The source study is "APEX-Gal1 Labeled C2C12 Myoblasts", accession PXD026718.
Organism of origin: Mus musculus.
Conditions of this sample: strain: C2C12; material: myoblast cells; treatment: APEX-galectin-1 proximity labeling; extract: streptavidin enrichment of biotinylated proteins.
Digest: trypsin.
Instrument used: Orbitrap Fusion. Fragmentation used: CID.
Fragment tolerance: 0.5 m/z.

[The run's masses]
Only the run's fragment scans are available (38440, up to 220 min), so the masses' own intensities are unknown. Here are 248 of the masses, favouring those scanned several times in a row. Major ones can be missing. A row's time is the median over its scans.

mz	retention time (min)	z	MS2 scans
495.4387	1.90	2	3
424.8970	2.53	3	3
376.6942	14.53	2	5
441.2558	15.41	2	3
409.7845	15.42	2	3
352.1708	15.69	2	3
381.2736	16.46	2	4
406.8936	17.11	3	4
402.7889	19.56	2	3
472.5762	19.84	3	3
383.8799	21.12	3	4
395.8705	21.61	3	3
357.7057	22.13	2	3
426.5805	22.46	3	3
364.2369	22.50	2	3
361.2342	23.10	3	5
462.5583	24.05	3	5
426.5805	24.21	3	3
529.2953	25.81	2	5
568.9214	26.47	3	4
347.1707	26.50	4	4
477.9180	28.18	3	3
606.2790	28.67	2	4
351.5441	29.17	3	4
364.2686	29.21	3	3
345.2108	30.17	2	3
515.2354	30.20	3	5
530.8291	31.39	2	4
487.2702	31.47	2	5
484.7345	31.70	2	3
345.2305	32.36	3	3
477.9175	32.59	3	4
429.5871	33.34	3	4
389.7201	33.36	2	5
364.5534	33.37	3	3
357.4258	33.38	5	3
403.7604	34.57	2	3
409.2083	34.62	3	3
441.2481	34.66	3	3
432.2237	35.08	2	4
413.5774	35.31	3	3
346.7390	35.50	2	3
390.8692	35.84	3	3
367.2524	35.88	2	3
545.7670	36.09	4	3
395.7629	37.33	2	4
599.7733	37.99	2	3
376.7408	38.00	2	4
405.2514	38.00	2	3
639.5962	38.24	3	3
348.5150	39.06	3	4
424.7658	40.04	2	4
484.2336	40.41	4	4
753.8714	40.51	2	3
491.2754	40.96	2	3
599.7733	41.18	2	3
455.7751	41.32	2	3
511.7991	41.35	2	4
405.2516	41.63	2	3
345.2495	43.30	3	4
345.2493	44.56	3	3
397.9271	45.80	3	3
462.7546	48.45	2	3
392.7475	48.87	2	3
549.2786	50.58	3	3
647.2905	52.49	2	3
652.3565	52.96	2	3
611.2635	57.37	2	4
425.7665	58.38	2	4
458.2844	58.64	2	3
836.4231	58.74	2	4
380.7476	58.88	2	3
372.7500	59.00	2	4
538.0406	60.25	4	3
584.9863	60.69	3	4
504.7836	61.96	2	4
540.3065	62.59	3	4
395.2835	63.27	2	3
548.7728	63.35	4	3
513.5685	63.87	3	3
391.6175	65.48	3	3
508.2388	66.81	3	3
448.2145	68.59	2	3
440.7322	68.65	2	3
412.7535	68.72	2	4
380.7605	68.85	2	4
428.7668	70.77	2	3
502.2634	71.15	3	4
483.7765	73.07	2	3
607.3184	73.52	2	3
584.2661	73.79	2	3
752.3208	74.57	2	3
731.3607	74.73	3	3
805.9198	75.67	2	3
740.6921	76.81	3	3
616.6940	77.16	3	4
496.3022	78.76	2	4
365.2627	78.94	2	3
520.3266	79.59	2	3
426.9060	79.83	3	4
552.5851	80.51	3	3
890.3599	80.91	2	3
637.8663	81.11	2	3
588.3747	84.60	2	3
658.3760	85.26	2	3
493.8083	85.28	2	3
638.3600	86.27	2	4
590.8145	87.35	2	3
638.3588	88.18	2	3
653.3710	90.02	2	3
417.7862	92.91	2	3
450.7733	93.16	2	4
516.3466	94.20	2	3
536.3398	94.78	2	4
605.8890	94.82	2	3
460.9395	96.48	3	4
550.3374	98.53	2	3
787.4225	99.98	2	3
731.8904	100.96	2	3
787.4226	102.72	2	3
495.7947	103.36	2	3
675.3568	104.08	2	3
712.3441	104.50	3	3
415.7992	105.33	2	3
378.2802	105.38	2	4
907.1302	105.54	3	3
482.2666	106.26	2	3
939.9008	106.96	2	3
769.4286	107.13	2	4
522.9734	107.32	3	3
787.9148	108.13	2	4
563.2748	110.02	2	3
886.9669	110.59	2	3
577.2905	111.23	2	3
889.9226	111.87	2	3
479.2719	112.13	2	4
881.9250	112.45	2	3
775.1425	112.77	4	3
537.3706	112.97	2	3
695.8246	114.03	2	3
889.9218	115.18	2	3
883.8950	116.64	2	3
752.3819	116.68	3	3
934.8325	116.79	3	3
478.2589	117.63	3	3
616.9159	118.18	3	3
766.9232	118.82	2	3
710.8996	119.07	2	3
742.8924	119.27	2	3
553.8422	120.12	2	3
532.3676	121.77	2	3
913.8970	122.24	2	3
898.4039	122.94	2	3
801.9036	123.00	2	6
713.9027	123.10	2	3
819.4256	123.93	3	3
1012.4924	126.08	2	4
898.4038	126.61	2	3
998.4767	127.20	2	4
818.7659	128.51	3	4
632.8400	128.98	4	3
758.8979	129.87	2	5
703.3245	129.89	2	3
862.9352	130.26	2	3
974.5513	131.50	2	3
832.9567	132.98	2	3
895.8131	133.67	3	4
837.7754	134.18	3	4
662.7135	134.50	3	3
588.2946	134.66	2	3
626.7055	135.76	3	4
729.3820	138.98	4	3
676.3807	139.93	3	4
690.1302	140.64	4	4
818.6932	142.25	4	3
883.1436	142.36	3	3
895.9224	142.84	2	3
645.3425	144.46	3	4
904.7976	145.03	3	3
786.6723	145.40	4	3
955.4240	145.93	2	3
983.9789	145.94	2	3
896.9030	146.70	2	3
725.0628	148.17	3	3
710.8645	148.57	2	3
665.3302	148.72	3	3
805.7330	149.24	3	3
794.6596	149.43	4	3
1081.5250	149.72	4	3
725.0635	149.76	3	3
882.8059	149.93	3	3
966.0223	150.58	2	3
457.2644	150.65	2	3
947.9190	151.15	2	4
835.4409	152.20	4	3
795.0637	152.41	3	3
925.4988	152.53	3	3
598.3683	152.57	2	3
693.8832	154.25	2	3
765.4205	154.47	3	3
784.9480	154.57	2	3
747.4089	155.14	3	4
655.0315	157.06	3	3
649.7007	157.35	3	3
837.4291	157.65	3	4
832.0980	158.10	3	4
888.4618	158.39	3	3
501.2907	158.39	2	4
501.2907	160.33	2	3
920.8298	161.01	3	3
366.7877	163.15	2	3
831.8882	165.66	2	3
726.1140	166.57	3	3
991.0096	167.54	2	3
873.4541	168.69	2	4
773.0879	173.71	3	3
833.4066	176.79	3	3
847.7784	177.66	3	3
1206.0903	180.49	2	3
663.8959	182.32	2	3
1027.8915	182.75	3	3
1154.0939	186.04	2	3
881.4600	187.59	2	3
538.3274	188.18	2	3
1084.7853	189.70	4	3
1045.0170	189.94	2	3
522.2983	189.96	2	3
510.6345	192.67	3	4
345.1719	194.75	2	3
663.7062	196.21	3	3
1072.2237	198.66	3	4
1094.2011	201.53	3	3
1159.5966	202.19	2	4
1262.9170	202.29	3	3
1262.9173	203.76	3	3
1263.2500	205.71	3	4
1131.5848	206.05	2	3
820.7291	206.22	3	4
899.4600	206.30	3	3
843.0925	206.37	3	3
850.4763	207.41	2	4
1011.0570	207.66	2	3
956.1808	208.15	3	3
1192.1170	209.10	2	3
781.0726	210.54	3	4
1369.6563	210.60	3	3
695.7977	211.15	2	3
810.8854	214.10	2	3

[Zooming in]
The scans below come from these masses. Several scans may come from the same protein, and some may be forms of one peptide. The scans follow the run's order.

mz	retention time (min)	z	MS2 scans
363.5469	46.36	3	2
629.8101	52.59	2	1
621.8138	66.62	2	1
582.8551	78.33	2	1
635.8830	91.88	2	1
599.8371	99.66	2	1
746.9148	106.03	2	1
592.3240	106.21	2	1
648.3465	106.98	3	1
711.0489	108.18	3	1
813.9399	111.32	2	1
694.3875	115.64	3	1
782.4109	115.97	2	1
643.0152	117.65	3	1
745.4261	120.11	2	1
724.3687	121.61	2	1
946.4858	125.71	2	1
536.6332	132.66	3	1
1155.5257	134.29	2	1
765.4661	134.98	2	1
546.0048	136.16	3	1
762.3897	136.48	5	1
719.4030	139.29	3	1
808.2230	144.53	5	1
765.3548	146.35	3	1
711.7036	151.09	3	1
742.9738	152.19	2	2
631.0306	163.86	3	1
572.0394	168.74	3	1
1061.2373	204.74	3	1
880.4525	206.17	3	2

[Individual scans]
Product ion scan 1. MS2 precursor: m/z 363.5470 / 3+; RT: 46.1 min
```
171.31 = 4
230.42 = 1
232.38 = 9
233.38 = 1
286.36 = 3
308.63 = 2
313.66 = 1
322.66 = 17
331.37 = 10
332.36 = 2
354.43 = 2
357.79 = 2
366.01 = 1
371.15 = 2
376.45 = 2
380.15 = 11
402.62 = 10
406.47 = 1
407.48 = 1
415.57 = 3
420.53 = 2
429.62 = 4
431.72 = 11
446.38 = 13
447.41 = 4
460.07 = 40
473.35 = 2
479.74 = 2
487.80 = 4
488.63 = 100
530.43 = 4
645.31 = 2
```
Fragment assignments: 171.31 (b2), 232.38 (y2), 286.36 (b3), 322.66 (b4(2+)), 331.37 (y3), 357.79 (parent-H2O(3+)), 380.15 (b5(2+)), 402.62 (y5(2+)), 429.62 (b6(2+)), 446.38 (y4), 447.41 (y4+i), 460.07 (y6(2+)), 488.63 (y7(2+))
Putative peptide: IGDK(tmt)DVGR (confident)
Protein: Peptidyl-prolyl cis-trans isomerase C (Ppic, P30412)

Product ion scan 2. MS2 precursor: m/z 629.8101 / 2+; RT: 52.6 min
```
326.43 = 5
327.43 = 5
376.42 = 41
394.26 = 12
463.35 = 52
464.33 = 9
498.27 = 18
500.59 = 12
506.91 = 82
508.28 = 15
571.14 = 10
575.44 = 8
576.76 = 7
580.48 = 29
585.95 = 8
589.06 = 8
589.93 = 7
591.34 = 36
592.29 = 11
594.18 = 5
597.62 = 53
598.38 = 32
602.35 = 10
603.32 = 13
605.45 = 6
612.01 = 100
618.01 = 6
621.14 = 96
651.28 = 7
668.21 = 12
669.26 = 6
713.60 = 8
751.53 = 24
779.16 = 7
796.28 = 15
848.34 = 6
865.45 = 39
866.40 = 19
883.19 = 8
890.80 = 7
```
Fragment assignments: 376.42 (y1 or y4(2+)), 394.26 (b3), 463.35 (y2), 464.33 (y2+i), 506.91 (y6(2+)), 508.28 (b4), 580.48 (y7(2+)), 591.34 (y3), 592.29 (y3+i), 621.14 (parent-H2O(2+)), 651.28 (b5-NH3), 668.21 (b5), 669.26 (b5+i), 751.53 (y4), 796.28 (b6), 848.34 (y5-NH3), 865.45 (y5), 883.19 (b7)
Putative peptide: VFM(ox)NC(cam)QSK(tmt) (confident)
Protein: UDP-glucose:glycoprotein glucosyltransferase 1 (Uggt1, Q6P5E4)

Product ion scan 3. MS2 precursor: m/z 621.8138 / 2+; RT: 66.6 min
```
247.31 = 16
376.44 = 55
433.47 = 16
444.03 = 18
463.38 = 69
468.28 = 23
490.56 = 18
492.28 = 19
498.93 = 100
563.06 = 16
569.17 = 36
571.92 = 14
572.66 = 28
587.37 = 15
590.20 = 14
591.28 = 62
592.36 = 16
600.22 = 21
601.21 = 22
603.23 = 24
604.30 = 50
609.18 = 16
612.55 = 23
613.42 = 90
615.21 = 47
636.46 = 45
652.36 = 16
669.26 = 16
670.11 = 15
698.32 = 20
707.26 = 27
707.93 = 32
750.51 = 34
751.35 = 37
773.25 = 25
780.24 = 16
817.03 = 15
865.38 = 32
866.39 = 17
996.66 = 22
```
Compared with scan 2, this peptide measures about 15.99 Da lighter. Recurring here: that scan's y2, y3, y4 and y5. Moved by the same mass, divided by the ion's charge: scan 2's b4 to 492.28, b5 to 652.36, b6 to 780.24, y6(2+) to 498.93, y7(2+) to 572.66.
Fragment assignments: 247.31 (b2), 376.44 (y1 or y4(2+)), 433.47 (y5(2+)), 463.38 (y2), 492.28 (b4), 498.93 (y6(2+)), 572.66 (y7(2+)), 591.28 (y3), 592.36 (y3+i), 652.36 (b5), 751.35 (y4), 780.24 (b6), 865.38 (y5), 866.39 (y5+i), 996.66 (y6)
Putative peptide: VFMNC(cam)QSK(tmt) (confident)
Protein: UDP-glucose:glycoprotein glucosyltransferase 1 (Uggt1, Q6P5E4)

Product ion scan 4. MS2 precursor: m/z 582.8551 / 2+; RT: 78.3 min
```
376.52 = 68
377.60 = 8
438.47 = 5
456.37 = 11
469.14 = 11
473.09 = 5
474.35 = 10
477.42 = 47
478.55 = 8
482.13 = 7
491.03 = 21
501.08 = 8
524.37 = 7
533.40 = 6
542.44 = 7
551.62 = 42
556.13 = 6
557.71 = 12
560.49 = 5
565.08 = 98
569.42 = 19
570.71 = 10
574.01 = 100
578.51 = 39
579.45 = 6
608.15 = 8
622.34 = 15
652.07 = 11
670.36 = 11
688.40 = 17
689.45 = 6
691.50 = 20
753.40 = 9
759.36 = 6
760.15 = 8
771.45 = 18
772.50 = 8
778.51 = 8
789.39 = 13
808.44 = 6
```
Fragment assignments: 376.52 (y1), 377.60 (y1+i), 456.37 (b5-H2O), 474.35 (b5), 477.42 (y2), 478.55 (y2+i), 491.03 (y7(2+)), 560.49 (y3-H2O), 569.42 (b6-H2O), 574.01 (parent-H2O(2+)), 578.51 (y3), 579.45 (y3+i), 670.36 (b7-H2O), 688.40 (b7), 689.45 (b7+i), 691.50 (y4), 771.45 (b8-H2O), 778.51 (y5), 789.39 (b8)
Putative peptide: AITTSLTTK(tmt) (confident)
Protein: UDP-glucose:glycoprotein glucosyltransferase 1 (Uggt1, Q6P5E4)

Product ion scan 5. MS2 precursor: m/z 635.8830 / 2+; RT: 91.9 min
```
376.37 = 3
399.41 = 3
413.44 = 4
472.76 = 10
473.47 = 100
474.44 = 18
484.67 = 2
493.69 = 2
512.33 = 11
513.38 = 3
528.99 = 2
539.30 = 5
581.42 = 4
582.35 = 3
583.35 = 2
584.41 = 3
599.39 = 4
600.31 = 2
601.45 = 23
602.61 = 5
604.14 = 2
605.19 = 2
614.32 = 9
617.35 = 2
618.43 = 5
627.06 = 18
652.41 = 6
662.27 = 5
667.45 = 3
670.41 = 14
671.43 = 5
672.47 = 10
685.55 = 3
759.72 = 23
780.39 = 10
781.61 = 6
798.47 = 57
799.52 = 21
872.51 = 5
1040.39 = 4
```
Fragment assignments: 376.37 (y1), 399.41 (b4), 473.47 (y2), 474.44 (y2+i), 512.33 (b5), 513.38 (b5+i), 528.99 (y8(2+)), 581.42 (b6-H2O), 584.41 (y3-NH3), 599.39 (b6), 600.31 (b6+i), 601.45 (y3), 602.61 (y3+i), 627.06 (parent-H2O(2+)), 652.41 (b7-H2O), 670.41 (b7), 671.43 (b7+i), 672.47 (y4), 780.39 (b8-H2O), 798.47 (b8), 799.52 (b8+i), 872.51 (y6)
Putative peptide: VDALLSAQPK(tmt) (confident)
Protein: UDP-glucose:glycoprotein glucosyltransferase 1 (Uggt1, Q6P5E4)

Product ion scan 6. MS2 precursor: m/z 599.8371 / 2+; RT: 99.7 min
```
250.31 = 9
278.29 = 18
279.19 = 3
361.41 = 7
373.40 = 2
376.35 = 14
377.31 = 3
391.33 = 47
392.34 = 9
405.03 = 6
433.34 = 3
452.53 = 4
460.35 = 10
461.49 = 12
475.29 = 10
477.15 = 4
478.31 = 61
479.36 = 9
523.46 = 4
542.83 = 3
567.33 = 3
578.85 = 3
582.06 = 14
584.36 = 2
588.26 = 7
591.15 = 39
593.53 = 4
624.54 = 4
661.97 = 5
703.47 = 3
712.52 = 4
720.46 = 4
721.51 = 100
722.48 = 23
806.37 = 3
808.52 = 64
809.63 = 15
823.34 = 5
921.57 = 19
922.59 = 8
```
Fragment assignments: 250.31 (a2), 278.29 (b2), 361.41 (y4(2+)), 373.40 (b3-H2O), 376.35 (y1), 377.31 (y1+i), 391.33 (b3), 392.34 (b3+i), 405.03 (y5(2+)), 460.35 (b4-H2O), 461.49 (y6(2+)), 478.31 (b4), 479.36 (b4+i), 523.46 (y2), 542.83 (y7(2+)), 591.15 (parent-H2O(2+)), 624.54 (y3), 703.47 (y4-H2O), 721.51 (y4), 722.48 (y4+i), 806.37 (b7-NH3), 808.52 (y5), 809.63 (y5+i), 823.34 (b7), 921.57 (y6), 922.59 (y6+i)
Putative peptide: NYLSPTFK(tmt) (confident)
Protein: UDP-glucose:glycoprotein glucosyltransferase 1 (Uggt1, Q6P5E4)

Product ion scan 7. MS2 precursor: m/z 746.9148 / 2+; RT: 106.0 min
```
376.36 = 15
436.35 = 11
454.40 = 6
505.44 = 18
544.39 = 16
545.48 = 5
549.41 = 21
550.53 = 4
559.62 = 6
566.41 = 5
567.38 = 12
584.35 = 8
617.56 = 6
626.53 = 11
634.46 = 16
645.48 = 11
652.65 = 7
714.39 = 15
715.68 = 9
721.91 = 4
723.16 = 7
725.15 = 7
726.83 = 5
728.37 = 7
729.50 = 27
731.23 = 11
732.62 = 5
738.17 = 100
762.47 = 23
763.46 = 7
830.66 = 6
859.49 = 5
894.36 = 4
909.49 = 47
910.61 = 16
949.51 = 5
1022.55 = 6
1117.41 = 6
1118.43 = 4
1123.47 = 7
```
Fragment assignments: 376.36 (y1), 454.40 (b4-NH3), 505.44 (y2), 566.41 (b5-H2O), 567.38 (b5-NH3), 584.35 (b5), 626.53 (y8(2+)), 634.46 (y3), 714.39 (b6-NH3), 731.23 (b6), 738.17 (parent-H2O(2+)), 762.47 (y4), 763.46 (y4+i), 859.49 (b7), 909.49 (y5), 910.61 (y5+i), 1022.55 (y6), 1117.41 (b9), 1118.43 (b9+i), 1123.47 (y7)
Putative peptide: QLQTLFQEEK(tmt) (confident)
Protein: UDP-glucose:glycoprotein glucosyltransferase 1 (Uggt1, Q6P5E4)

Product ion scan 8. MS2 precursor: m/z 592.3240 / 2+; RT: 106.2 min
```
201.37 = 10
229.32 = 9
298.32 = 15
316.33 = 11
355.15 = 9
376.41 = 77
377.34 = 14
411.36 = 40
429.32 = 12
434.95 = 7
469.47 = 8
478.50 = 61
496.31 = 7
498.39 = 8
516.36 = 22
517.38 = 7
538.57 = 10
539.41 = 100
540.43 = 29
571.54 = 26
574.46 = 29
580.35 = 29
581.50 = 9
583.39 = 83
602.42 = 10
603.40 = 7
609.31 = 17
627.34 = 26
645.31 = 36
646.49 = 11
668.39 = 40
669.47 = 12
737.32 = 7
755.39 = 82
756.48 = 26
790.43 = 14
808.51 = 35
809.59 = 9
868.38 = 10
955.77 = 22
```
Fragment assignments: 201.37 (a2), 229.32 (b2), 298.32 (b3-H2O), 316.33 (b3), 376.41 (y1), 377.34 (y1+i), 411.36 (b4-H2O), 429.32 (b4), 434.95 (y5(2+)), 469.47 (y6-H2O(2+)), 478.50 (y6(2+)), 498.39 (b5-H2O), 516.36 (b5), 517.38 (b5+i), 539.41 (y2), 540.43 (y2+i), 583.39 (parent-H2O(2+)), 627.34 (b6-H2O), 645.31 (b6), 646.49 (b6+i), 668.39 (y3), 669.47 (y3+i), 737.32 (y4-H2O), 755.39 (y4), 756.48 (y4+i), 790.43 (b7-H2O), 808.51 (b7), 809.59 (b7+i), 868.38 (y5), 955.77 (y6)
Putative peptide: DISLSEYK(tmt) (confident)
Protein: Peroxiredoxin-1 (Prdx1, P35700)

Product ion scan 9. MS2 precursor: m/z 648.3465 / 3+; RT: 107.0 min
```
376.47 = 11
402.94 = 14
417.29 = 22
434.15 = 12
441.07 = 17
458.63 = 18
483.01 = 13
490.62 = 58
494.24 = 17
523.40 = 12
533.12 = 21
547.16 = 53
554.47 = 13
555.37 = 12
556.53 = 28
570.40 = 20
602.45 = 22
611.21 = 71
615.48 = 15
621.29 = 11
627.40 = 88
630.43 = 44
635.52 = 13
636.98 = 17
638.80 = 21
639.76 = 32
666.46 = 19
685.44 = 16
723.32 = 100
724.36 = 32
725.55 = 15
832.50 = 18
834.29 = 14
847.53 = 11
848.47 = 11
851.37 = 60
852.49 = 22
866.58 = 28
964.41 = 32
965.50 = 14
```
Fragment assignments: 483.01 (y9(2+)), 494.24 (y4), 556.53 (y10(2+)), 570.40 (b3), 611.21 (b8(2+)), 639.76 (b9(2+)), 685.44 (b4), 723.32 (y7), 724.36 (y7+i), 832.50 (b5), 851.37 (y8), 852.49 (y8+i), 964.41 (y9), 965.50 (y9+i)
Putative peptide: VIK(tmt)DFM(ox)IQGGDFTAR (confident)
Protein: Peptidyl-prolyl cis-trans isomerase C (Ppic, P30412)

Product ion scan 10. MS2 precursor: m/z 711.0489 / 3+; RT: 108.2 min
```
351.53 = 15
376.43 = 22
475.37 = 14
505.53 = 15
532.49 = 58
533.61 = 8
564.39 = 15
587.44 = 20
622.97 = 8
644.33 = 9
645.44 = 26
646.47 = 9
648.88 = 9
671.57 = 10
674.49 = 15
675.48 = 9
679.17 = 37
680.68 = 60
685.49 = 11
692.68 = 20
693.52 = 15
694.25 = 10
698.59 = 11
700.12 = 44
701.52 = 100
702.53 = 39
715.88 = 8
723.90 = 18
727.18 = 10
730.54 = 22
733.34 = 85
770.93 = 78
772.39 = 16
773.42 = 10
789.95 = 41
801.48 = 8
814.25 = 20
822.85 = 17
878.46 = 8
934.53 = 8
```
Fragment assignments: 351.53 (y4(2+)), 376.43 (y1), 505.53 (y2), 587.44 (b8(2+) or y3-NH3), 645.44 (a4), 671.57 (b9-H2O(2+)), 680.68 (b9(2+)), 701.52 (y4), 702.53 (y4+i), 715.88 (b10(2+)), 772.39 (y5), 773.42 (y5+i), 814.25 (b12(2+))
Putative peptide: K(tmt)GEELEEEWAPVEK(tmt) (possible) / (tmt)-KGEELEEEWAPVEK(tmt) (unlikely)
Too few site-determining ions to place the modification firmly.
Protein: Adipocyte enhancer-binding protein 1 (Aebp1, Q640N1), if the peptide is right

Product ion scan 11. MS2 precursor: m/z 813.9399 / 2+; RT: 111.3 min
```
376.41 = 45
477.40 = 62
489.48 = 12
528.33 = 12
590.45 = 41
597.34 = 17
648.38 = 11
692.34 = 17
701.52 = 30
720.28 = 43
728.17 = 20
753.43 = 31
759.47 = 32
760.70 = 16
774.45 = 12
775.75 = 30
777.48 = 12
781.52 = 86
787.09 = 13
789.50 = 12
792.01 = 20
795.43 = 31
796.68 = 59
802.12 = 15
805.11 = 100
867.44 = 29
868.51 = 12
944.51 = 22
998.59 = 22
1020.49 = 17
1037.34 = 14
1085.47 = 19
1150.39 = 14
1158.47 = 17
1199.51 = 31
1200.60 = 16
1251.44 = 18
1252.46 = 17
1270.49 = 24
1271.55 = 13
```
Fragment assignments: 376.41 (y1), 477.40 (y2), 590.45 (y3), 692.34 (y10(2+)), 728.17 (y11(2+)), 753.43 (y4), 805.11 (parent-H2O(2+)), 867.44 (y5), 868.51 (y5+i), 998.59 (y6), 1020.49 (b10-NH3), 1037.34 (b10), 1085.47 (y7), 1150.39 (b11), 1199.51 (y8), 1200.60 (y8+i), 1251.44 (b12), 1252.46 (b12+i), 1270.49 (y9), 1271.55 (y9+i)
Putative peptide: TAAIANSMNYLTK(tmt) (confident)
Protein: UDP-glucose:glycoprotein glucosyltransferase 1 (Uggt1, Q6P5E4)

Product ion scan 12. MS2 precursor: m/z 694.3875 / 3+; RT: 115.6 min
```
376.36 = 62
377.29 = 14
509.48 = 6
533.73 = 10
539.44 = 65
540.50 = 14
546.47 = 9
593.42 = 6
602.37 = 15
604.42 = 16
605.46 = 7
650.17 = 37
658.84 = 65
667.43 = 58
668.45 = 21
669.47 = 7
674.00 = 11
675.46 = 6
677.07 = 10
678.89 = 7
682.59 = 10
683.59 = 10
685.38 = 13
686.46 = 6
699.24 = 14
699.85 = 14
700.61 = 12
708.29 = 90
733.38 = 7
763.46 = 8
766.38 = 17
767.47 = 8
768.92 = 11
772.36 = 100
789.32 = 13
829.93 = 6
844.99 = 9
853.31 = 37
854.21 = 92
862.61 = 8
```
Fragment assignments: 376.36 (y1), 377.29 (y1+i), 539.44 (y2), 540.50 (y2+i), 658.84 (b8(2+)), 667.43 (y3), 668.45 (y3+i), 708.29 (b9(2+)), 766.38 (y4), 767.47 (y4+i), 772.36 (b10(2+)), 853.31 (b11(2+))
Putative peptide: K(tmt)YNFQYELVQYK(tmt) (likely)
Protein: UDP-glucose:glycoprotein glucosyltransferase 1 (Uggt1, Q6P5E4), if the peptide is right

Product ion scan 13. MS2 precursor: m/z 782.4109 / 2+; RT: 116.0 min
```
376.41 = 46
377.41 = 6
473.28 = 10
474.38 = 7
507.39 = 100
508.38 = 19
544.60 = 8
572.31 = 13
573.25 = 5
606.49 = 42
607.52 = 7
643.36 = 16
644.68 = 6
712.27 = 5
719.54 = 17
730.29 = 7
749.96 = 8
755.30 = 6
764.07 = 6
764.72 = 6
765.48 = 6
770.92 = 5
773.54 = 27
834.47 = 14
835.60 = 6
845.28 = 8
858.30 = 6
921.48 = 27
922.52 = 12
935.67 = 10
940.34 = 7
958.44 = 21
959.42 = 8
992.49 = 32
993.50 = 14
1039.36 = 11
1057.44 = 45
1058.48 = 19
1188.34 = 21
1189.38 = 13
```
Fragment assignments: 376.41 (y1), 377.41 (y1+i), 473.28 (b4), 507.39 (y2), 508.38 (y2+i), 572.31 (b5), 573.25 (b5+i), 606.49 (y3), 607.52 (y3+i), 643.36 (b6), 712.27 (b7-H2O), 719.54 (y4), 730.29 (b7), 773.54 (parent-H2O(2+)), 834.47 (y5), 835.60 (y5+i), 845.28 (b8), 921.48 (y6), 922.52 (y6+i), 940.34 (b9-H2O), 958.44 (b9), 959.42 (b9+i), 992.49 (y7), 993.50 (y7+i), 1039.36 (b10-H2O), 1057.44 (b10), 1058.48 (b10+i), 1188.34 (b11), 1189.38 (b11+i)
Putative peptide: VEEDVASDLVMK(tmt) (confident)
Protein: UDP-glucose:glycoprotein glucosyltransferase 1 (Uggt1, Q6P5E4)

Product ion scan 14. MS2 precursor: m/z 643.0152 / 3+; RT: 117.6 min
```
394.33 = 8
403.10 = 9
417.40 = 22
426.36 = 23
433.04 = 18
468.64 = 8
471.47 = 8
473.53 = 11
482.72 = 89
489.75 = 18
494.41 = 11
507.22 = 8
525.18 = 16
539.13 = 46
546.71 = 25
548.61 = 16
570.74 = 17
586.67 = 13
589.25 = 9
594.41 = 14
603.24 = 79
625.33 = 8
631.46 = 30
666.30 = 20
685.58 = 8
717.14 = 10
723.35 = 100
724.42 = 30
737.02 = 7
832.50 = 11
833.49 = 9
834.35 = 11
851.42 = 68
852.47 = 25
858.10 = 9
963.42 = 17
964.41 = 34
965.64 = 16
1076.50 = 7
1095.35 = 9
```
Relative to scan 9, this peptide measures about 15.99 Da lighter. Recurring here: scan 9's b4, b5, y4, y7, y8, y9 and y9(2+). Moved by the same mass, divided by the ion's charge: that scan's b8(2+) to 603.24, b9(2+) to 631.46, y10(2+) to 548.61.
Fragment assignments: 426.36 (y8(2+)), 482.72 (y9(2+)), 494.41 (y4), 539.13 (b7(2+)), 548.61 (y10(2+)), 603.24 (b8(2+)), 631.46 (b9(2+)), 666.30 (y6), 685.58 (b4), 723.35 (y7), 724.42 (y7+i), 832.50 (b5), 834.35 (y8-NH3), 851.42 (y8), 852.47 (y8+i), 858.10 (y13(2+)), 963.42 (b6), 964.41 (y9), 1076.50 (b7)
Putative peptide: VIK(tmt)DFMIQGGDFTAR (confident)
Protein: Peptidyl-prolyl cis-trans isomerase C (Ppic, P30412)

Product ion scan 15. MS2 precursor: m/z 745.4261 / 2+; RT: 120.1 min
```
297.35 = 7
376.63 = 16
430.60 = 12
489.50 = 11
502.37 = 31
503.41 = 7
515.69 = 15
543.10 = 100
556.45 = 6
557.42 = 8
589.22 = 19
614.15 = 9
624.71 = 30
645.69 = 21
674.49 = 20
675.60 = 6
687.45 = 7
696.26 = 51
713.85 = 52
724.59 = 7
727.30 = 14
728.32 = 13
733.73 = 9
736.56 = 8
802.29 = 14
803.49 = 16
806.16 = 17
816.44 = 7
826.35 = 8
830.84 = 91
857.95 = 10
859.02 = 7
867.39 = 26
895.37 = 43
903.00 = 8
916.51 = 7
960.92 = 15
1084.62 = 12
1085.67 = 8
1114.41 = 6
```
Fragment assignments: 489.50 (y2), 543.10 (y8(2+)), 556.45 (b5-H2O), 624.71 (y9(2+)), 674.49 (y4), 675.60 (y4+i), 687.45 (b6), 736.56 (parent-H2O(2+)), 803.49 (y5), 816.44 (b7), 916.51 (y6), 1084.62 (y8), 1085.67 (y8+i), 1114.41 (b10)
Putative peptide: ELYPALEGQLK(tmt) (confident)
Protein: UDP-glucose:glycoprotein glucosyltransferase 1 (Uggt1, Q6P5E4)

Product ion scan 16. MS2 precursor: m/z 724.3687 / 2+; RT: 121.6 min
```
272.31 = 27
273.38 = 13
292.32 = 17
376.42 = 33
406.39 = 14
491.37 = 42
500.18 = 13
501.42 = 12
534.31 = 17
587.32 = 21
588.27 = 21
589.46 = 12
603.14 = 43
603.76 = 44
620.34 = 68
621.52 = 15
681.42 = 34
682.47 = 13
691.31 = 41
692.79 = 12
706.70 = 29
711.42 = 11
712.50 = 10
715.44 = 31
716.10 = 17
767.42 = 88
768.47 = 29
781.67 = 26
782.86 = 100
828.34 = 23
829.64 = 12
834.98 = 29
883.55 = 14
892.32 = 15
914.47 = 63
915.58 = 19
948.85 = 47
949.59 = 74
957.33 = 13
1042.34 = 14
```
Fragment assignments: 376.42 (y1), 491.37 (y2), 534.31 (b4), 603.76 (y7(2+)), 620.34 (y3), 621.52 (y3+i), 681.42 (b5), 682.47 (b5+i), 715.44 (parent-H2O(2+)), 767.42 (y4), 768.47 (y4+i), 828.34 (b6), 914.47 (y5), 915.58 (y5+i), 957.33 (b7)
Putative peptide: IEYQFFEDK(tmt) (confident)
Protein: UDP-glucose:glycoprotein glucosyltransferase 1 (Uggt1, Q6P5E4)

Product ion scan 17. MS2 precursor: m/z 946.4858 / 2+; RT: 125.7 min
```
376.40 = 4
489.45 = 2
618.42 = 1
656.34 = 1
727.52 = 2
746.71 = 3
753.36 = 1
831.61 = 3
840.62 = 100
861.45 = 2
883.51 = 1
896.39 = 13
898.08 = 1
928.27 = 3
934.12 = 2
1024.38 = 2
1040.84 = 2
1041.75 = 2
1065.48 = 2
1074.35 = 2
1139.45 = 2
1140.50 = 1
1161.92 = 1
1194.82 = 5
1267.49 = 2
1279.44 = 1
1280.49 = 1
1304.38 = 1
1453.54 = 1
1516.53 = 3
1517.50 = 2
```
Fragment assignments: 376.40 (y1), 489.45 (y2), 618.42 (y3), 746.71 (y4), 753.36 (b6), 831.61 (y11-H2O(2+)), 840.62 (y11(2+)), 861.45 (y5), 1139.45 (y7), 1140.50 (y7+i), 1516.53 (b12), 1517.50 (b12+i)
Putative peptide: IVPEWQDYDQEIK(tmt) (confident)
Protein: UDP-glucose:glycoprotein glucosyltransferase 1 (Uggt1, Q6P5E4)

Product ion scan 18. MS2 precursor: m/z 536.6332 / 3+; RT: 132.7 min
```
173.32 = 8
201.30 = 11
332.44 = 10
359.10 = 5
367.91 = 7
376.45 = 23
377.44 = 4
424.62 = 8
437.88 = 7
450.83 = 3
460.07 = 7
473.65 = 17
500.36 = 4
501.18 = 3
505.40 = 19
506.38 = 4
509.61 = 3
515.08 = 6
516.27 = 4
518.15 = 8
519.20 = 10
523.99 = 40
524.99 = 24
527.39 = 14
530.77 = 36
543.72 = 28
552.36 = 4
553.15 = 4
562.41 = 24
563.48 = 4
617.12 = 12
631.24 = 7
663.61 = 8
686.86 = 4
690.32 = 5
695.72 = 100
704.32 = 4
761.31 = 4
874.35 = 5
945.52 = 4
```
Fragment assignments: 173.32 (a2), 201.30 (b2), 332.44 (y4(2+)), 367.91 (y5(2+)), 376.45 (y1), 377.44 (y1+i), 424.62 (y6(2+)), 437.88 (b8(2+)), 460.07 (y7(2+)), 473.65 (b9(2+)), 505.40 (y2), 506.38 (y2+i), 509.61 (y8(2+)), 523.99 (b10(2+)), 530.77 (parent-H2O(3+)), 543.72 (b11-H2O(2+)), 552.36 (b11(2+)), 562.41 (y3), 563.48 (y3+i), 617.12 (b12(2+)), 663.61 (y4), 690.32 (b6), 695.72 (y11-H2O(2+)), 761.31 (b7), 945.52 (b9)
Putative peptide: TVENFVALATGEK(tmt) (confident)
Protein: Peptidyl-prolyl cis-trans isomerase C (Ppic, P30412)

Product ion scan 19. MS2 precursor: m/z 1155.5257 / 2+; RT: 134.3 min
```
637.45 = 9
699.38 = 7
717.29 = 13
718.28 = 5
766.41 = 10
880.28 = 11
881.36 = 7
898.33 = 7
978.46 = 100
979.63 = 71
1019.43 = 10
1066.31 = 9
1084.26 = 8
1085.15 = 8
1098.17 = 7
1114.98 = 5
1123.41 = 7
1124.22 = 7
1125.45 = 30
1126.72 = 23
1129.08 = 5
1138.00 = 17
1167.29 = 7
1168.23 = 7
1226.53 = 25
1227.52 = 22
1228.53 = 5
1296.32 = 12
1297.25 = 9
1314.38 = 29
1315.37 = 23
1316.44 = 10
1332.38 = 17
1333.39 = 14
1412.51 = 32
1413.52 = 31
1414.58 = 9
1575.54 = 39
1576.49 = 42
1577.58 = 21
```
Fragment assignments: 637.45 (y3), 717.29 (b8-H2O), 718.28 (b8-H2O+i), 766.41 (y4), 880.28 (b9-H2O), 898.33 (b9), 978.46 (y6), 979.63 (y6+i), 1066.31 (b11-H2O), 1084.26 (b11), 1098.17 (y18(2+)), 1125.45 (y7), 1167.29 (b12-H2O), 1168.23 (b12-H2O+i), 1226.53 (y8), 1227.52 (y8+i), 1314.38 (b13-H2O), 1315.37 (b13-H2O+i), 1332.38 (b13), 1333.39 (b13+i), 1412.51 (y10), 1413.52 (y10+i), 1575.54 (y11), 1576.49 (y11+i)
Putative peptide: DGTGGM(ox)SIYGETFPDENFK(tmt) (confident)
Protein: Peptidyl-prolyl cis-trans isomerase C (Ppic, P30412)

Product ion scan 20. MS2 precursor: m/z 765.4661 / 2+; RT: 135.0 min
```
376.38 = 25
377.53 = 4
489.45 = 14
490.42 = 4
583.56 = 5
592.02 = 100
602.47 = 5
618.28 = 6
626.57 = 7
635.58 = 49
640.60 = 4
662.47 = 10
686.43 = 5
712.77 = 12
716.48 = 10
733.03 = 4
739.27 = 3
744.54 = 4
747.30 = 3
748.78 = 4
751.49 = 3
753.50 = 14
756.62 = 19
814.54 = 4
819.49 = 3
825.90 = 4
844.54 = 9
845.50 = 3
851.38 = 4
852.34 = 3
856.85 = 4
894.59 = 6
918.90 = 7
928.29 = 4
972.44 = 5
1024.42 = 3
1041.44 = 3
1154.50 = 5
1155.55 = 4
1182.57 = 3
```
Fragment assignments: 376.38 (y1), 377.53 (y1+i), 489.45 (y2), 490.42 (y2+i), 592.02 (y8(2+)), 602.47 (y3), 635.58 (y9(2+)), 686.43 (b6), 716.48 (y4), 756.62 (parent-H2O(2+)), 814.54 (b7), 844.54 (y5), 845.50 (y5+i), 1024.42 (b9-NH3), 1041.44 (b9), 1154.50 (b10), 1155.55 (b10+i)
Putative peptide: FLSPLQQNLLK(tmt) (confident)
Protein: UDP-glucose:glycoprotein glucosyltransferase 1 (Uggt1, Q6P5E4)

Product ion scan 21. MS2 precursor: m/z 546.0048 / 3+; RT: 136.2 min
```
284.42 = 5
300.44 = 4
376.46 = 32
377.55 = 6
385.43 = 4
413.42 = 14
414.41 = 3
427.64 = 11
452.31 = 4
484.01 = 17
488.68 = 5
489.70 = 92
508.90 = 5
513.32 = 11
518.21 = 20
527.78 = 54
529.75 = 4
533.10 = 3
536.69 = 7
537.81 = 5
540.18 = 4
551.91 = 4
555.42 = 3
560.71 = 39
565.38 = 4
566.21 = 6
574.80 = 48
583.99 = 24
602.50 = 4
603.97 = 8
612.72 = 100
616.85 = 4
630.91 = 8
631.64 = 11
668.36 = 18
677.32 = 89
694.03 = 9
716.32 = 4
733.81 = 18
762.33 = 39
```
Fragment assignments: 284.42 (b3), 376.46 (y1), 377.55 (y1+i), 413.42 (b4), 414.41 (b4+i), 427.64 (y5(2+)), 484.01 (y6(2+)), 489.70 (y2 or y11(3+)), 518.21 (b10(2+)), 527.78 (y7(2+)), 574.80 (b11(2+)), 583.99 (y8(2+)), 602.50 (y3), 612.72 (y9(2+)), 630.91 (b12(2+)), 677.32 (y10(2+)), 733.81 (y11(2+)), 762.33 (y12(2+))
Putative peptide: LGIEGLSLHNILK(tmt) (confident)
Protein: UDP-glucose:glycoprotein glucosyltransferase 1 (Uggt1, Q6P5E4)

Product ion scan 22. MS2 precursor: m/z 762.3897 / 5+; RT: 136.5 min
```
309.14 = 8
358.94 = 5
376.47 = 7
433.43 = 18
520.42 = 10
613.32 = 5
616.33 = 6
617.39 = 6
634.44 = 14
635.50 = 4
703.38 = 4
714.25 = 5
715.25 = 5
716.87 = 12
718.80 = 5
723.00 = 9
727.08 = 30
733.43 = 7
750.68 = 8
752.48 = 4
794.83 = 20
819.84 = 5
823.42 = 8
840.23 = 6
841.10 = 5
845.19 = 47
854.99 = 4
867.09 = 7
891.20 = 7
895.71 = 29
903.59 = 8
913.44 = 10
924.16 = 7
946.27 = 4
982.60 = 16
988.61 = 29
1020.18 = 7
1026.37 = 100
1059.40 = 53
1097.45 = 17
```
Fragment assignments: 376.47 (y1), 433.43 (y2), 520.42 (y3), 634.44 (y4), 635.50 (y4+i), 733.43 (y5), 988.61 (b27(3+))
Putative peptide: VLDGMTVVHSIELQATDGHDRPLTDC(cam)TIVNSGK(tmt) (probable)
Protein: Peptidyl-prolyl cis-trans isomerase C (Ppic, P30412)

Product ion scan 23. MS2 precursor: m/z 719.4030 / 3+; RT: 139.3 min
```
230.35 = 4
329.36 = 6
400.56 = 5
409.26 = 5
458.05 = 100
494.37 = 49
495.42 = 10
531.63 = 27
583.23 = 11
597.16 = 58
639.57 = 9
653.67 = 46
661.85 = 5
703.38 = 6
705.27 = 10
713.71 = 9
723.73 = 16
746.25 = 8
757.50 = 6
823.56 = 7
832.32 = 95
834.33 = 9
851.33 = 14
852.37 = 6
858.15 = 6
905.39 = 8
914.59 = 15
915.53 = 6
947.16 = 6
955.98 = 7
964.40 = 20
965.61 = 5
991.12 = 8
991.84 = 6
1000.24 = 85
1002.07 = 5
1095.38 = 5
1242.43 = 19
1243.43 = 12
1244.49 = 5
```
Compared with scan 14, this peptide measures about 229.16 Da heavier. Shared peaks include scan 14's y4, y8, y9 and y13(2+). Shifted by that mass, divided by the ion's charge: that scan's b7(2+) to 653.67, b9(2+) to 746.25.
Fragment assignments: 329.36 (b1), 400.56 (b3(2+)), 458.05 (b4(2+)), 494.37 (y4), 495.42 (y4+i), 531.63 (b5(2+)), 597.16 (b6(2+)), 653.67 (b7(2+)), 705.27 (y7-H2O), 713.71 (parent-H2O(3+)), 746.25 (b9(2+)), 832.32 (b11(2+)), 834.33 (y8-NH3), 851.33 (y8), 852.37 (y8+i), 858.15 (y13(2+)), 905.39 (b12(2+) or y14-H2O(2+)), 914.59 (b4 or y14(2+)), 947.16 (b13-H2O(2+)), 955.98 (b13(2+)), 964.40 (y9), 991.84 (b14(2+)), 1095.38 (y10), 1242.43 (y11), 1243.43 (y11+i)
Putative peptide: (tmt)-VIK(tmt)DFMIQGGDFTAR (confident)
Protein: Peptidyl-prolyl cis-trans isomerase C (Ppic, P30412)

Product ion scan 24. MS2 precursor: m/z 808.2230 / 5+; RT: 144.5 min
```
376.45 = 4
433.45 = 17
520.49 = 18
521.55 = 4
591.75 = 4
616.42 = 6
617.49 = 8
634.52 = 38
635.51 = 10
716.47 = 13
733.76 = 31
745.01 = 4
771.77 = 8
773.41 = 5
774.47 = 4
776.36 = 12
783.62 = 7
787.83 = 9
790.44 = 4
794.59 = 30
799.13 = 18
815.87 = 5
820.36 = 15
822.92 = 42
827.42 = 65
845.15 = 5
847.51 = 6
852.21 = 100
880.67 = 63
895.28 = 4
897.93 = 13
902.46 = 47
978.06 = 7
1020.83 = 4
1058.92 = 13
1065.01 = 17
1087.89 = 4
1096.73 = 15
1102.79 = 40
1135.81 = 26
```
Relative to scan 22, the neutral mass is about 229.17 Da heavier. Recurring here: scan 22's y1, y2, y3, y4 and y5.
Fragment assignments: 376.45 (y1), 433.45 (y2), 520.49 (y3), 521.55 (y3+i), 591.75 (b9(2+)), 616.42 (y4-H2O), 617.49 (y4-NH3), 634.52 (y4), 635.51 (y4+i), 716.47 (y5-NH3), 733.76 (y5), 1065.01 (y27(3+) or b27(3+))
Putative peptide: (tmt)-VLDGMTVVHSIELQATDGHDRPLTDC(cam)TIVNSGK(tmt) (probable)
Protein: Peptidyl-prolyl cis-trans isomerase C (Ppic, P30412)

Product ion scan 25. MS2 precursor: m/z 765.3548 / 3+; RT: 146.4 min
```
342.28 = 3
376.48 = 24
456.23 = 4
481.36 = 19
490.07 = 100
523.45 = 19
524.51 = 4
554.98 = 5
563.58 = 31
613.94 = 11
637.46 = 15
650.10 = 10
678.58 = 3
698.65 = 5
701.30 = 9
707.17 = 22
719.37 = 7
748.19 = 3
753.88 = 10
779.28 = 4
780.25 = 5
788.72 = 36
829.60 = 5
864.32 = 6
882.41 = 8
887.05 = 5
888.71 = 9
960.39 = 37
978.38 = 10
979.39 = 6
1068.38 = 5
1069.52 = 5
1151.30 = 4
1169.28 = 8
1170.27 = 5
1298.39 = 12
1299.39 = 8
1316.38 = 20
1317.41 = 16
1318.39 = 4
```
Relative to scan 19, this peptide measures about 15.99 Da lighter. Recurring here: scan 19's y3 and y6. Moved by the same mass: that scan's b9 to 882.41, b11 to 1068.38, b13 to 1316.38.
Fragment assignments: 376.48 (y1), 490.07 (y6(2+)), 523.45 (y2), 524.51 (y2+i), 563.58 (y7(2+)), 613.94 (y8(2+)), 637.46 (y3), 650.10 (b13-H2O(2+)), 678.58 (y9(2+)), 701.30 (b8-H2O), 707.17 (y10(2+) or b14(2+)), 719.37 (b8), 788.72 (y11(2+)), 829.60 (b16(2+)), 882.41 (b9), 888.71 (y13(2+)), 960.39 (b18(2+)), 978.38 (y6), 979.39 (y6+i), 1068.38 (b11), 1316.38 (b13), 1317.41 (b13+i)
Putative peptide: DGTGGMSIYGETFPDENFK(tmt) (confident)
Protein: Peptidyl-prolyl cis-trans isomerase C (Ppic, P30412)

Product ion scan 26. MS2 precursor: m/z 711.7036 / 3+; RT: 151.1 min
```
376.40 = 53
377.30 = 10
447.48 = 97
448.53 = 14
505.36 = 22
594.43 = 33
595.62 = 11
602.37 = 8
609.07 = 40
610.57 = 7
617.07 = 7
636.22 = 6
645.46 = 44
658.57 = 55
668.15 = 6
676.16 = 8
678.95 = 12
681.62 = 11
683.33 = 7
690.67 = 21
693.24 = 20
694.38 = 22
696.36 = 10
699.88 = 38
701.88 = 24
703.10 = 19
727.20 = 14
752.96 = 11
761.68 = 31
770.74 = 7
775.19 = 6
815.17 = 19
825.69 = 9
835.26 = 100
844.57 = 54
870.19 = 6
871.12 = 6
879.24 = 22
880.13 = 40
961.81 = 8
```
Fragment assignments: 376.40 (y1), 377.30 (y1+i), 447.48 (y2), 448.53 (y2+i), 505.36 (b4), 594.43 (y3), 595.62 (y3+i), 602.37 (b5), 617.07 (b11-H2O(2+)), 645.46 (y10(2+)), 681.62 (y4), 683.33 (b12(2+)), 701.88 (y11(2+)), 727.20 (b13(2+)), 761.68 (b14-H2O(2+)), 770.74 (b14(2+)), 815.17 (y13(2+)), 835.26 (b15-H2O(2+)), 844.57 (b7)
Putative peptide: YVLEPEISFTADSSFAK(tmt) (confident)
Protein: UDP-glucose:glycoprotein glucosyltransferase 1 (Uggt1, Q6P5E4)

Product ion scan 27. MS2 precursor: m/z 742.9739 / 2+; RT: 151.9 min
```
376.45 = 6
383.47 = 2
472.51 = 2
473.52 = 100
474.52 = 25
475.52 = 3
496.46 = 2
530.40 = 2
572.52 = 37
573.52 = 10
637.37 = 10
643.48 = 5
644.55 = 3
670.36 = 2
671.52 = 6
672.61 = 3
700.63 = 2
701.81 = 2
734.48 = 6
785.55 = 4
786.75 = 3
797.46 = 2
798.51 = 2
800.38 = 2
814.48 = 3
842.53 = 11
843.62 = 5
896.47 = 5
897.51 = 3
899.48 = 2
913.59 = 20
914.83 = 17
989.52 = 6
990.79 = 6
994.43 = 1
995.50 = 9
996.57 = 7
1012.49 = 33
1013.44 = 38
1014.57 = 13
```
Fragment assignments: 376.45 (y1), 473.52 (y2), 474.52 (y2+i), 496.46 (b5), 572.52 (y3), 573.52 (y3+i), 637.37 (y10(2+)), 643.48 (b6), 644.55 (b6+i), 671.52 (y4), 672.61 (y4+i), 700.63 (b7), 785.55 (y5), 797.46 (b8-NH3), 798.51 (b8-NH3+i), 814.48 (b8), 842.53 (y6), 843.62 (y6+i), 896.47 (b9-NH3), 897.51 (b9-NH3+i), 913.59 (b9), 989.52 (y7), 995.50 (b10-NH3), 996.57 (b10-NH3+i), 1012.49 (b10)
Putative peptide: IVIGLFGNVVPK(tmt) (confident)
Protein: Peptidyl-prolyl cis-trans isomerase C (Ppic, P30412)

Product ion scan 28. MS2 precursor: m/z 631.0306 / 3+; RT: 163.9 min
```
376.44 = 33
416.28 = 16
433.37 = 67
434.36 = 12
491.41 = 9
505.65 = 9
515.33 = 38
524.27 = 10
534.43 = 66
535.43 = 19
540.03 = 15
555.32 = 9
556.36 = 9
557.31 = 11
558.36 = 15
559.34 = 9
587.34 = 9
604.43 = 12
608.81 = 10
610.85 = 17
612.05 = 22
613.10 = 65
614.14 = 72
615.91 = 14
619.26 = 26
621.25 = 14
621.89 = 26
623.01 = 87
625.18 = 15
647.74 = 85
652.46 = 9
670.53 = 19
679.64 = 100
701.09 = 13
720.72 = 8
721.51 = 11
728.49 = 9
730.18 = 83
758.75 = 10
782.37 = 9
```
Fragment assignments: 376.44 (y1), 433.37 (y2), 434.36 (y2+i), 534.43 (y3), 535.43 (y3+i), 558.36 (b5), 623.01 (b9(2+)), 625.18 (parent-H2O(3+)), 679.64 (b10(2+)), 730.18 (b11(2+)), 758.75 (b12(2+))
Putative peptide: DLVDDLK(tmt)SELTGK(tmt) (confident)
Protein: Annexin A5 (Anxa5, P48036)

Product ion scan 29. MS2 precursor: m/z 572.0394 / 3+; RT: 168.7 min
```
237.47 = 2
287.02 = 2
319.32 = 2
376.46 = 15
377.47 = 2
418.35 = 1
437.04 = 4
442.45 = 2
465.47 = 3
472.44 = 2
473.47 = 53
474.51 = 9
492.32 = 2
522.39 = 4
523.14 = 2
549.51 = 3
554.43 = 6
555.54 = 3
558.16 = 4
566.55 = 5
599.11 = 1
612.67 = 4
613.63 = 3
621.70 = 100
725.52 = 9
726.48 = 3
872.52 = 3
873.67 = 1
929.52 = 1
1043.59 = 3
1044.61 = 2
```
Compared with scan 27, the neutral mass is about 229.16 Da heavier. Shared peaks include scan 27's y1 and y2. Moved by the same mass: that scan's b5 to 725.52, b6 to 872.52, b8 to 1043.59.
Fragment assignments: 237.47 (y2(2+)), 287.02 (y3(2+)), 376.46 (y1), 377.47 (y1+i), 437.04 (b6(2+)), 442.45 (b2), 465.47 (b7(2+)), 473.47 (y2), 474.51 (y2+i), 522.39 (b8(2+)), 554.43 (y3-H2O), 621.70 (b10(2+)), 725.52 (b5), 726.48 (b5+i), 872.52 (b6), 873.67 (b6+i), 1043.59 (b8), 1044.61 (b8+i)
Putative peptide: (tmt)-IVIGLFGNVVPK(tmt) (confident)
Protein: Peptidyl-prolyl cis-trans isomerase C (Ppic, P30412)

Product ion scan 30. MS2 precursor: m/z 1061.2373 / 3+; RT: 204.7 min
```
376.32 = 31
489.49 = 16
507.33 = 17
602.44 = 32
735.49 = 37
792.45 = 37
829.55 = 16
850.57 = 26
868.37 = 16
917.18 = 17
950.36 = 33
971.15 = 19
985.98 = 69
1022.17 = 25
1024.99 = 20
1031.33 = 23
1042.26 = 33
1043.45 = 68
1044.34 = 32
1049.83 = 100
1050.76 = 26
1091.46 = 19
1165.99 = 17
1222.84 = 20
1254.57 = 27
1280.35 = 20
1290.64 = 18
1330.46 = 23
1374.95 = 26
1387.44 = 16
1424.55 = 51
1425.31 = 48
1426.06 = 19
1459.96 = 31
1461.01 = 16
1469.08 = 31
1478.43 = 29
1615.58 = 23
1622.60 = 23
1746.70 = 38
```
Fragment assignments: 376.32 (y1), 489.49 (y2), 602.44 (y3), 792.45 (y11(2+)), 829.55 (y5), 971.15 (y14(2+)), 985.98 (y23(3+)), 1165.99 (y17(2+)), 1222.84 (y18(2+)), 1280.35 (y19(2+)), 1290.64 (b22(2+)), 1469.08 (y10), 1478.43 (y23(2+))
Putative peptide: IIGPLEDNELFNQDDFHLLENIILK(tmt) (confident)
Protein: UDP-glucose:glycoprotein glucosyltransferase 1 (Uggt1, Q6P5E4)

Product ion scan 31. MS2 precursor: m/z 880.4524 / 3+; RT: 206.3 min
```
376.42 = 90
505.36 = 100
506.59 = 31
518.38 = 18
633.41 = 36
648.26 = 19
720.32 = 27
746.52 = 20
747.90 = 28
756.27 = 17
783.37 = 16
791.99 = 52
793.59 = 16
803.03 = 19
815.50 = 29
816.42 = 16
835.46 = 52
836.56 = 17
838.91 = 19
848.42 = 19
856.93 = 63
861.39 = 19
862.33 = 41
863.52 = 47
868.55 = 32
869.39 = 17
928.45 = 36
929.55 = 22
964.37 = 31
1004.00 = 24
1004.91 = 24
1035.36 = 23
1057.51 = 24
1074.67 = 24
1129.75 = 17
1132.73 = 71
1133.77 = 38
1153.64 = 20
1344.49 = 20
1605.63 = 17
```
Fragment assignments: 376.42 (y1), 505.36 (y2), 518.38 (y7(2+)), 633.41 (y3), 648.26 (y9(2+)), 720.32 (y4), 746.52 (b13(2+)), 756.27 (y11(2+)), 783.37 (y12-NH3(2+) or y12-H2O(2+)), 791.99 (y12(2+)), 803.03 (b14(2+)), 815.50 (b7), 816.42 (b7+i), 835.46 (y5), 836.56 (y5+i), 838.91 (b15(2+)), 928.45 (b8), 929.55 (b8+i), 964.37 (y6), 1004.00 (b18(2+)), 1035.36 (y7), 1057.51 (b9), 1074.67 (y17(2+)), 1132.73 (b20(2+)), 1153.64 (y19(2+)), 1344.49 (b12)
Putative peptide: WFSAPLLLEASEFLAEDSQEK(tmt) (confident)
Protein: UDP-glucose:glycoprotein glucosyltransferase 1 (Uggt1, Q6P5E4)

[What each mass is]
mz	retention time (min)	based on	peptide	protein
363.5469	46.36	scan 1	IGDK(tmt)DVGR	Ppic
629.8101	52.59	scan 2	VFM(ox)NC(cam)QSK(tmt)	Uggt1
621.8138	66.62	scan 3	VFMNC(cam)QSK(tmt)	Uggt1
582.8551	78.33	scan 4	AITTSLTTK(tmt)	Uggt1
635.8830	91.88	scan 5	VDALLSAQPK(tmt)	Uggt1
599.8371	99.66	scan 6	NYLSPTFK(tmt)	Uggt1
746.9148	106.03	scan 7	QLQTLFQEEK(tmt)	Uggt1
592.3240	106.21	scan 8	DISLSEYK(tmt)	Prdx1
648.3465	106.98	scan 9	VIK(tmt)DFM(ox)IQGGDFTAR	Ppic
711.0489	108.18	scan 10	K(tmt)GEELEEEWAPVEK(tmt) (uncertain)	Aebp1, if the peptide is right
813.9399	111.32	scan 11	TAAIANSMNYLTK(tmt)	Uggt1
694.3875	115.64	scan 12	K(tmt)YNFQYELVQYK(tmt) (uncertain)	Uggt1, if the peptide is right
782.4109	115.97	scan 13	VEEDVASDLVMK(tmt)	Uggt1
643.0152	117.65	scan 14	VIK(tmt)DFMIQGGDFTAR	Ppic
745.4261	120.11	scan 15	ELYPALEGQLK(tmt)	Uggt1
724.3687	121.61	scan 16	IEYQFFEDK(tmt)	Uggt1
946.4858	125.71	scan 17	IVPEWQDYDQEIK(tmt)	Uggt1
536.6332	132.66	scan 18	TVENFVALATGEK(tmt)	Ppic
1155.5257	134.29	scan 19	DGTGGM(ox)SIYGETFPDENFK(tmt)	Ppic
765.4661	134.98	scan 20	FLSPLQQNLLK(tmt)	Uggt1
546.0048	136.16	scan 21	LGIEGLSLHNILK(tmt)	Uggt1
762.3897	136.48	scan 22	VLDGMTVVHSIELQATDGHDRPLTDC(cam)TIVNSGK(tmt)	Ppic
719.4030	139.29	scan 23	(tmt)-VIK(tmt)DFMIQGGDFTAR	Ppic
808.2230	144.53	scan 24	(tmt)-VLDGMTVVHSIELQATDGHDRPLTDC(cam)TIVNSGK(tmt)	Ppic
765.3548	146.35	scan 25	DGTGGMSIYGETFPDENFK(tmt)	Ppic
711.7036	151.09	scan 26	YVLEPEISFTADSSFAK(tmt)	Uggt1
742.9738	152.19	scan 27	IVIGLFGNVVPK(tmt)	Ppic
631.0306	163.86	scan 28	DLVDDLK(tmt)SELTGK(tmt)	Anxa5
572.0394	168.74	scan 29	(tmt)-IVIGLFGNVVPK(tmt)	Ppic
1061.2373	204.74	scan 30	IIGPLEDNELFNQDDFHLLENIILK(tmt)	Uggt1
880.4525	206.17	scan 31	WFSAPLLLEASEFLAEDSQEK(tmt)	Uggt1

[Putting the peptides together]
- Scans 1, 9, 14, 18, 19, 22, 23, 24, 25, 27 and 29: 6 peptides of Peptidyl-prolyl cis-trans isomerase C (Ppic, P30412). These scans cover residues 46-78, 90-123 and 166-198 of its 212 residues.
- Scans 2, 3, 4, 5, 6, 7, 11, 13, 15, 16, 17, 20, 21, 26, 30 and 31: 15 peptides of UDP-glucose:glycoprotein glucosyltransferase 1 (Uggt1, Q6P5E4). These scans cover residues 46-75, 109-119, 292-302, 427-439, 732-744, 899-923, 938-959, 964-972, 1020-1027, 1039-1055, 1293-1300 and 1509-1531 of its 1551 residues. Scan 12 may belong here too.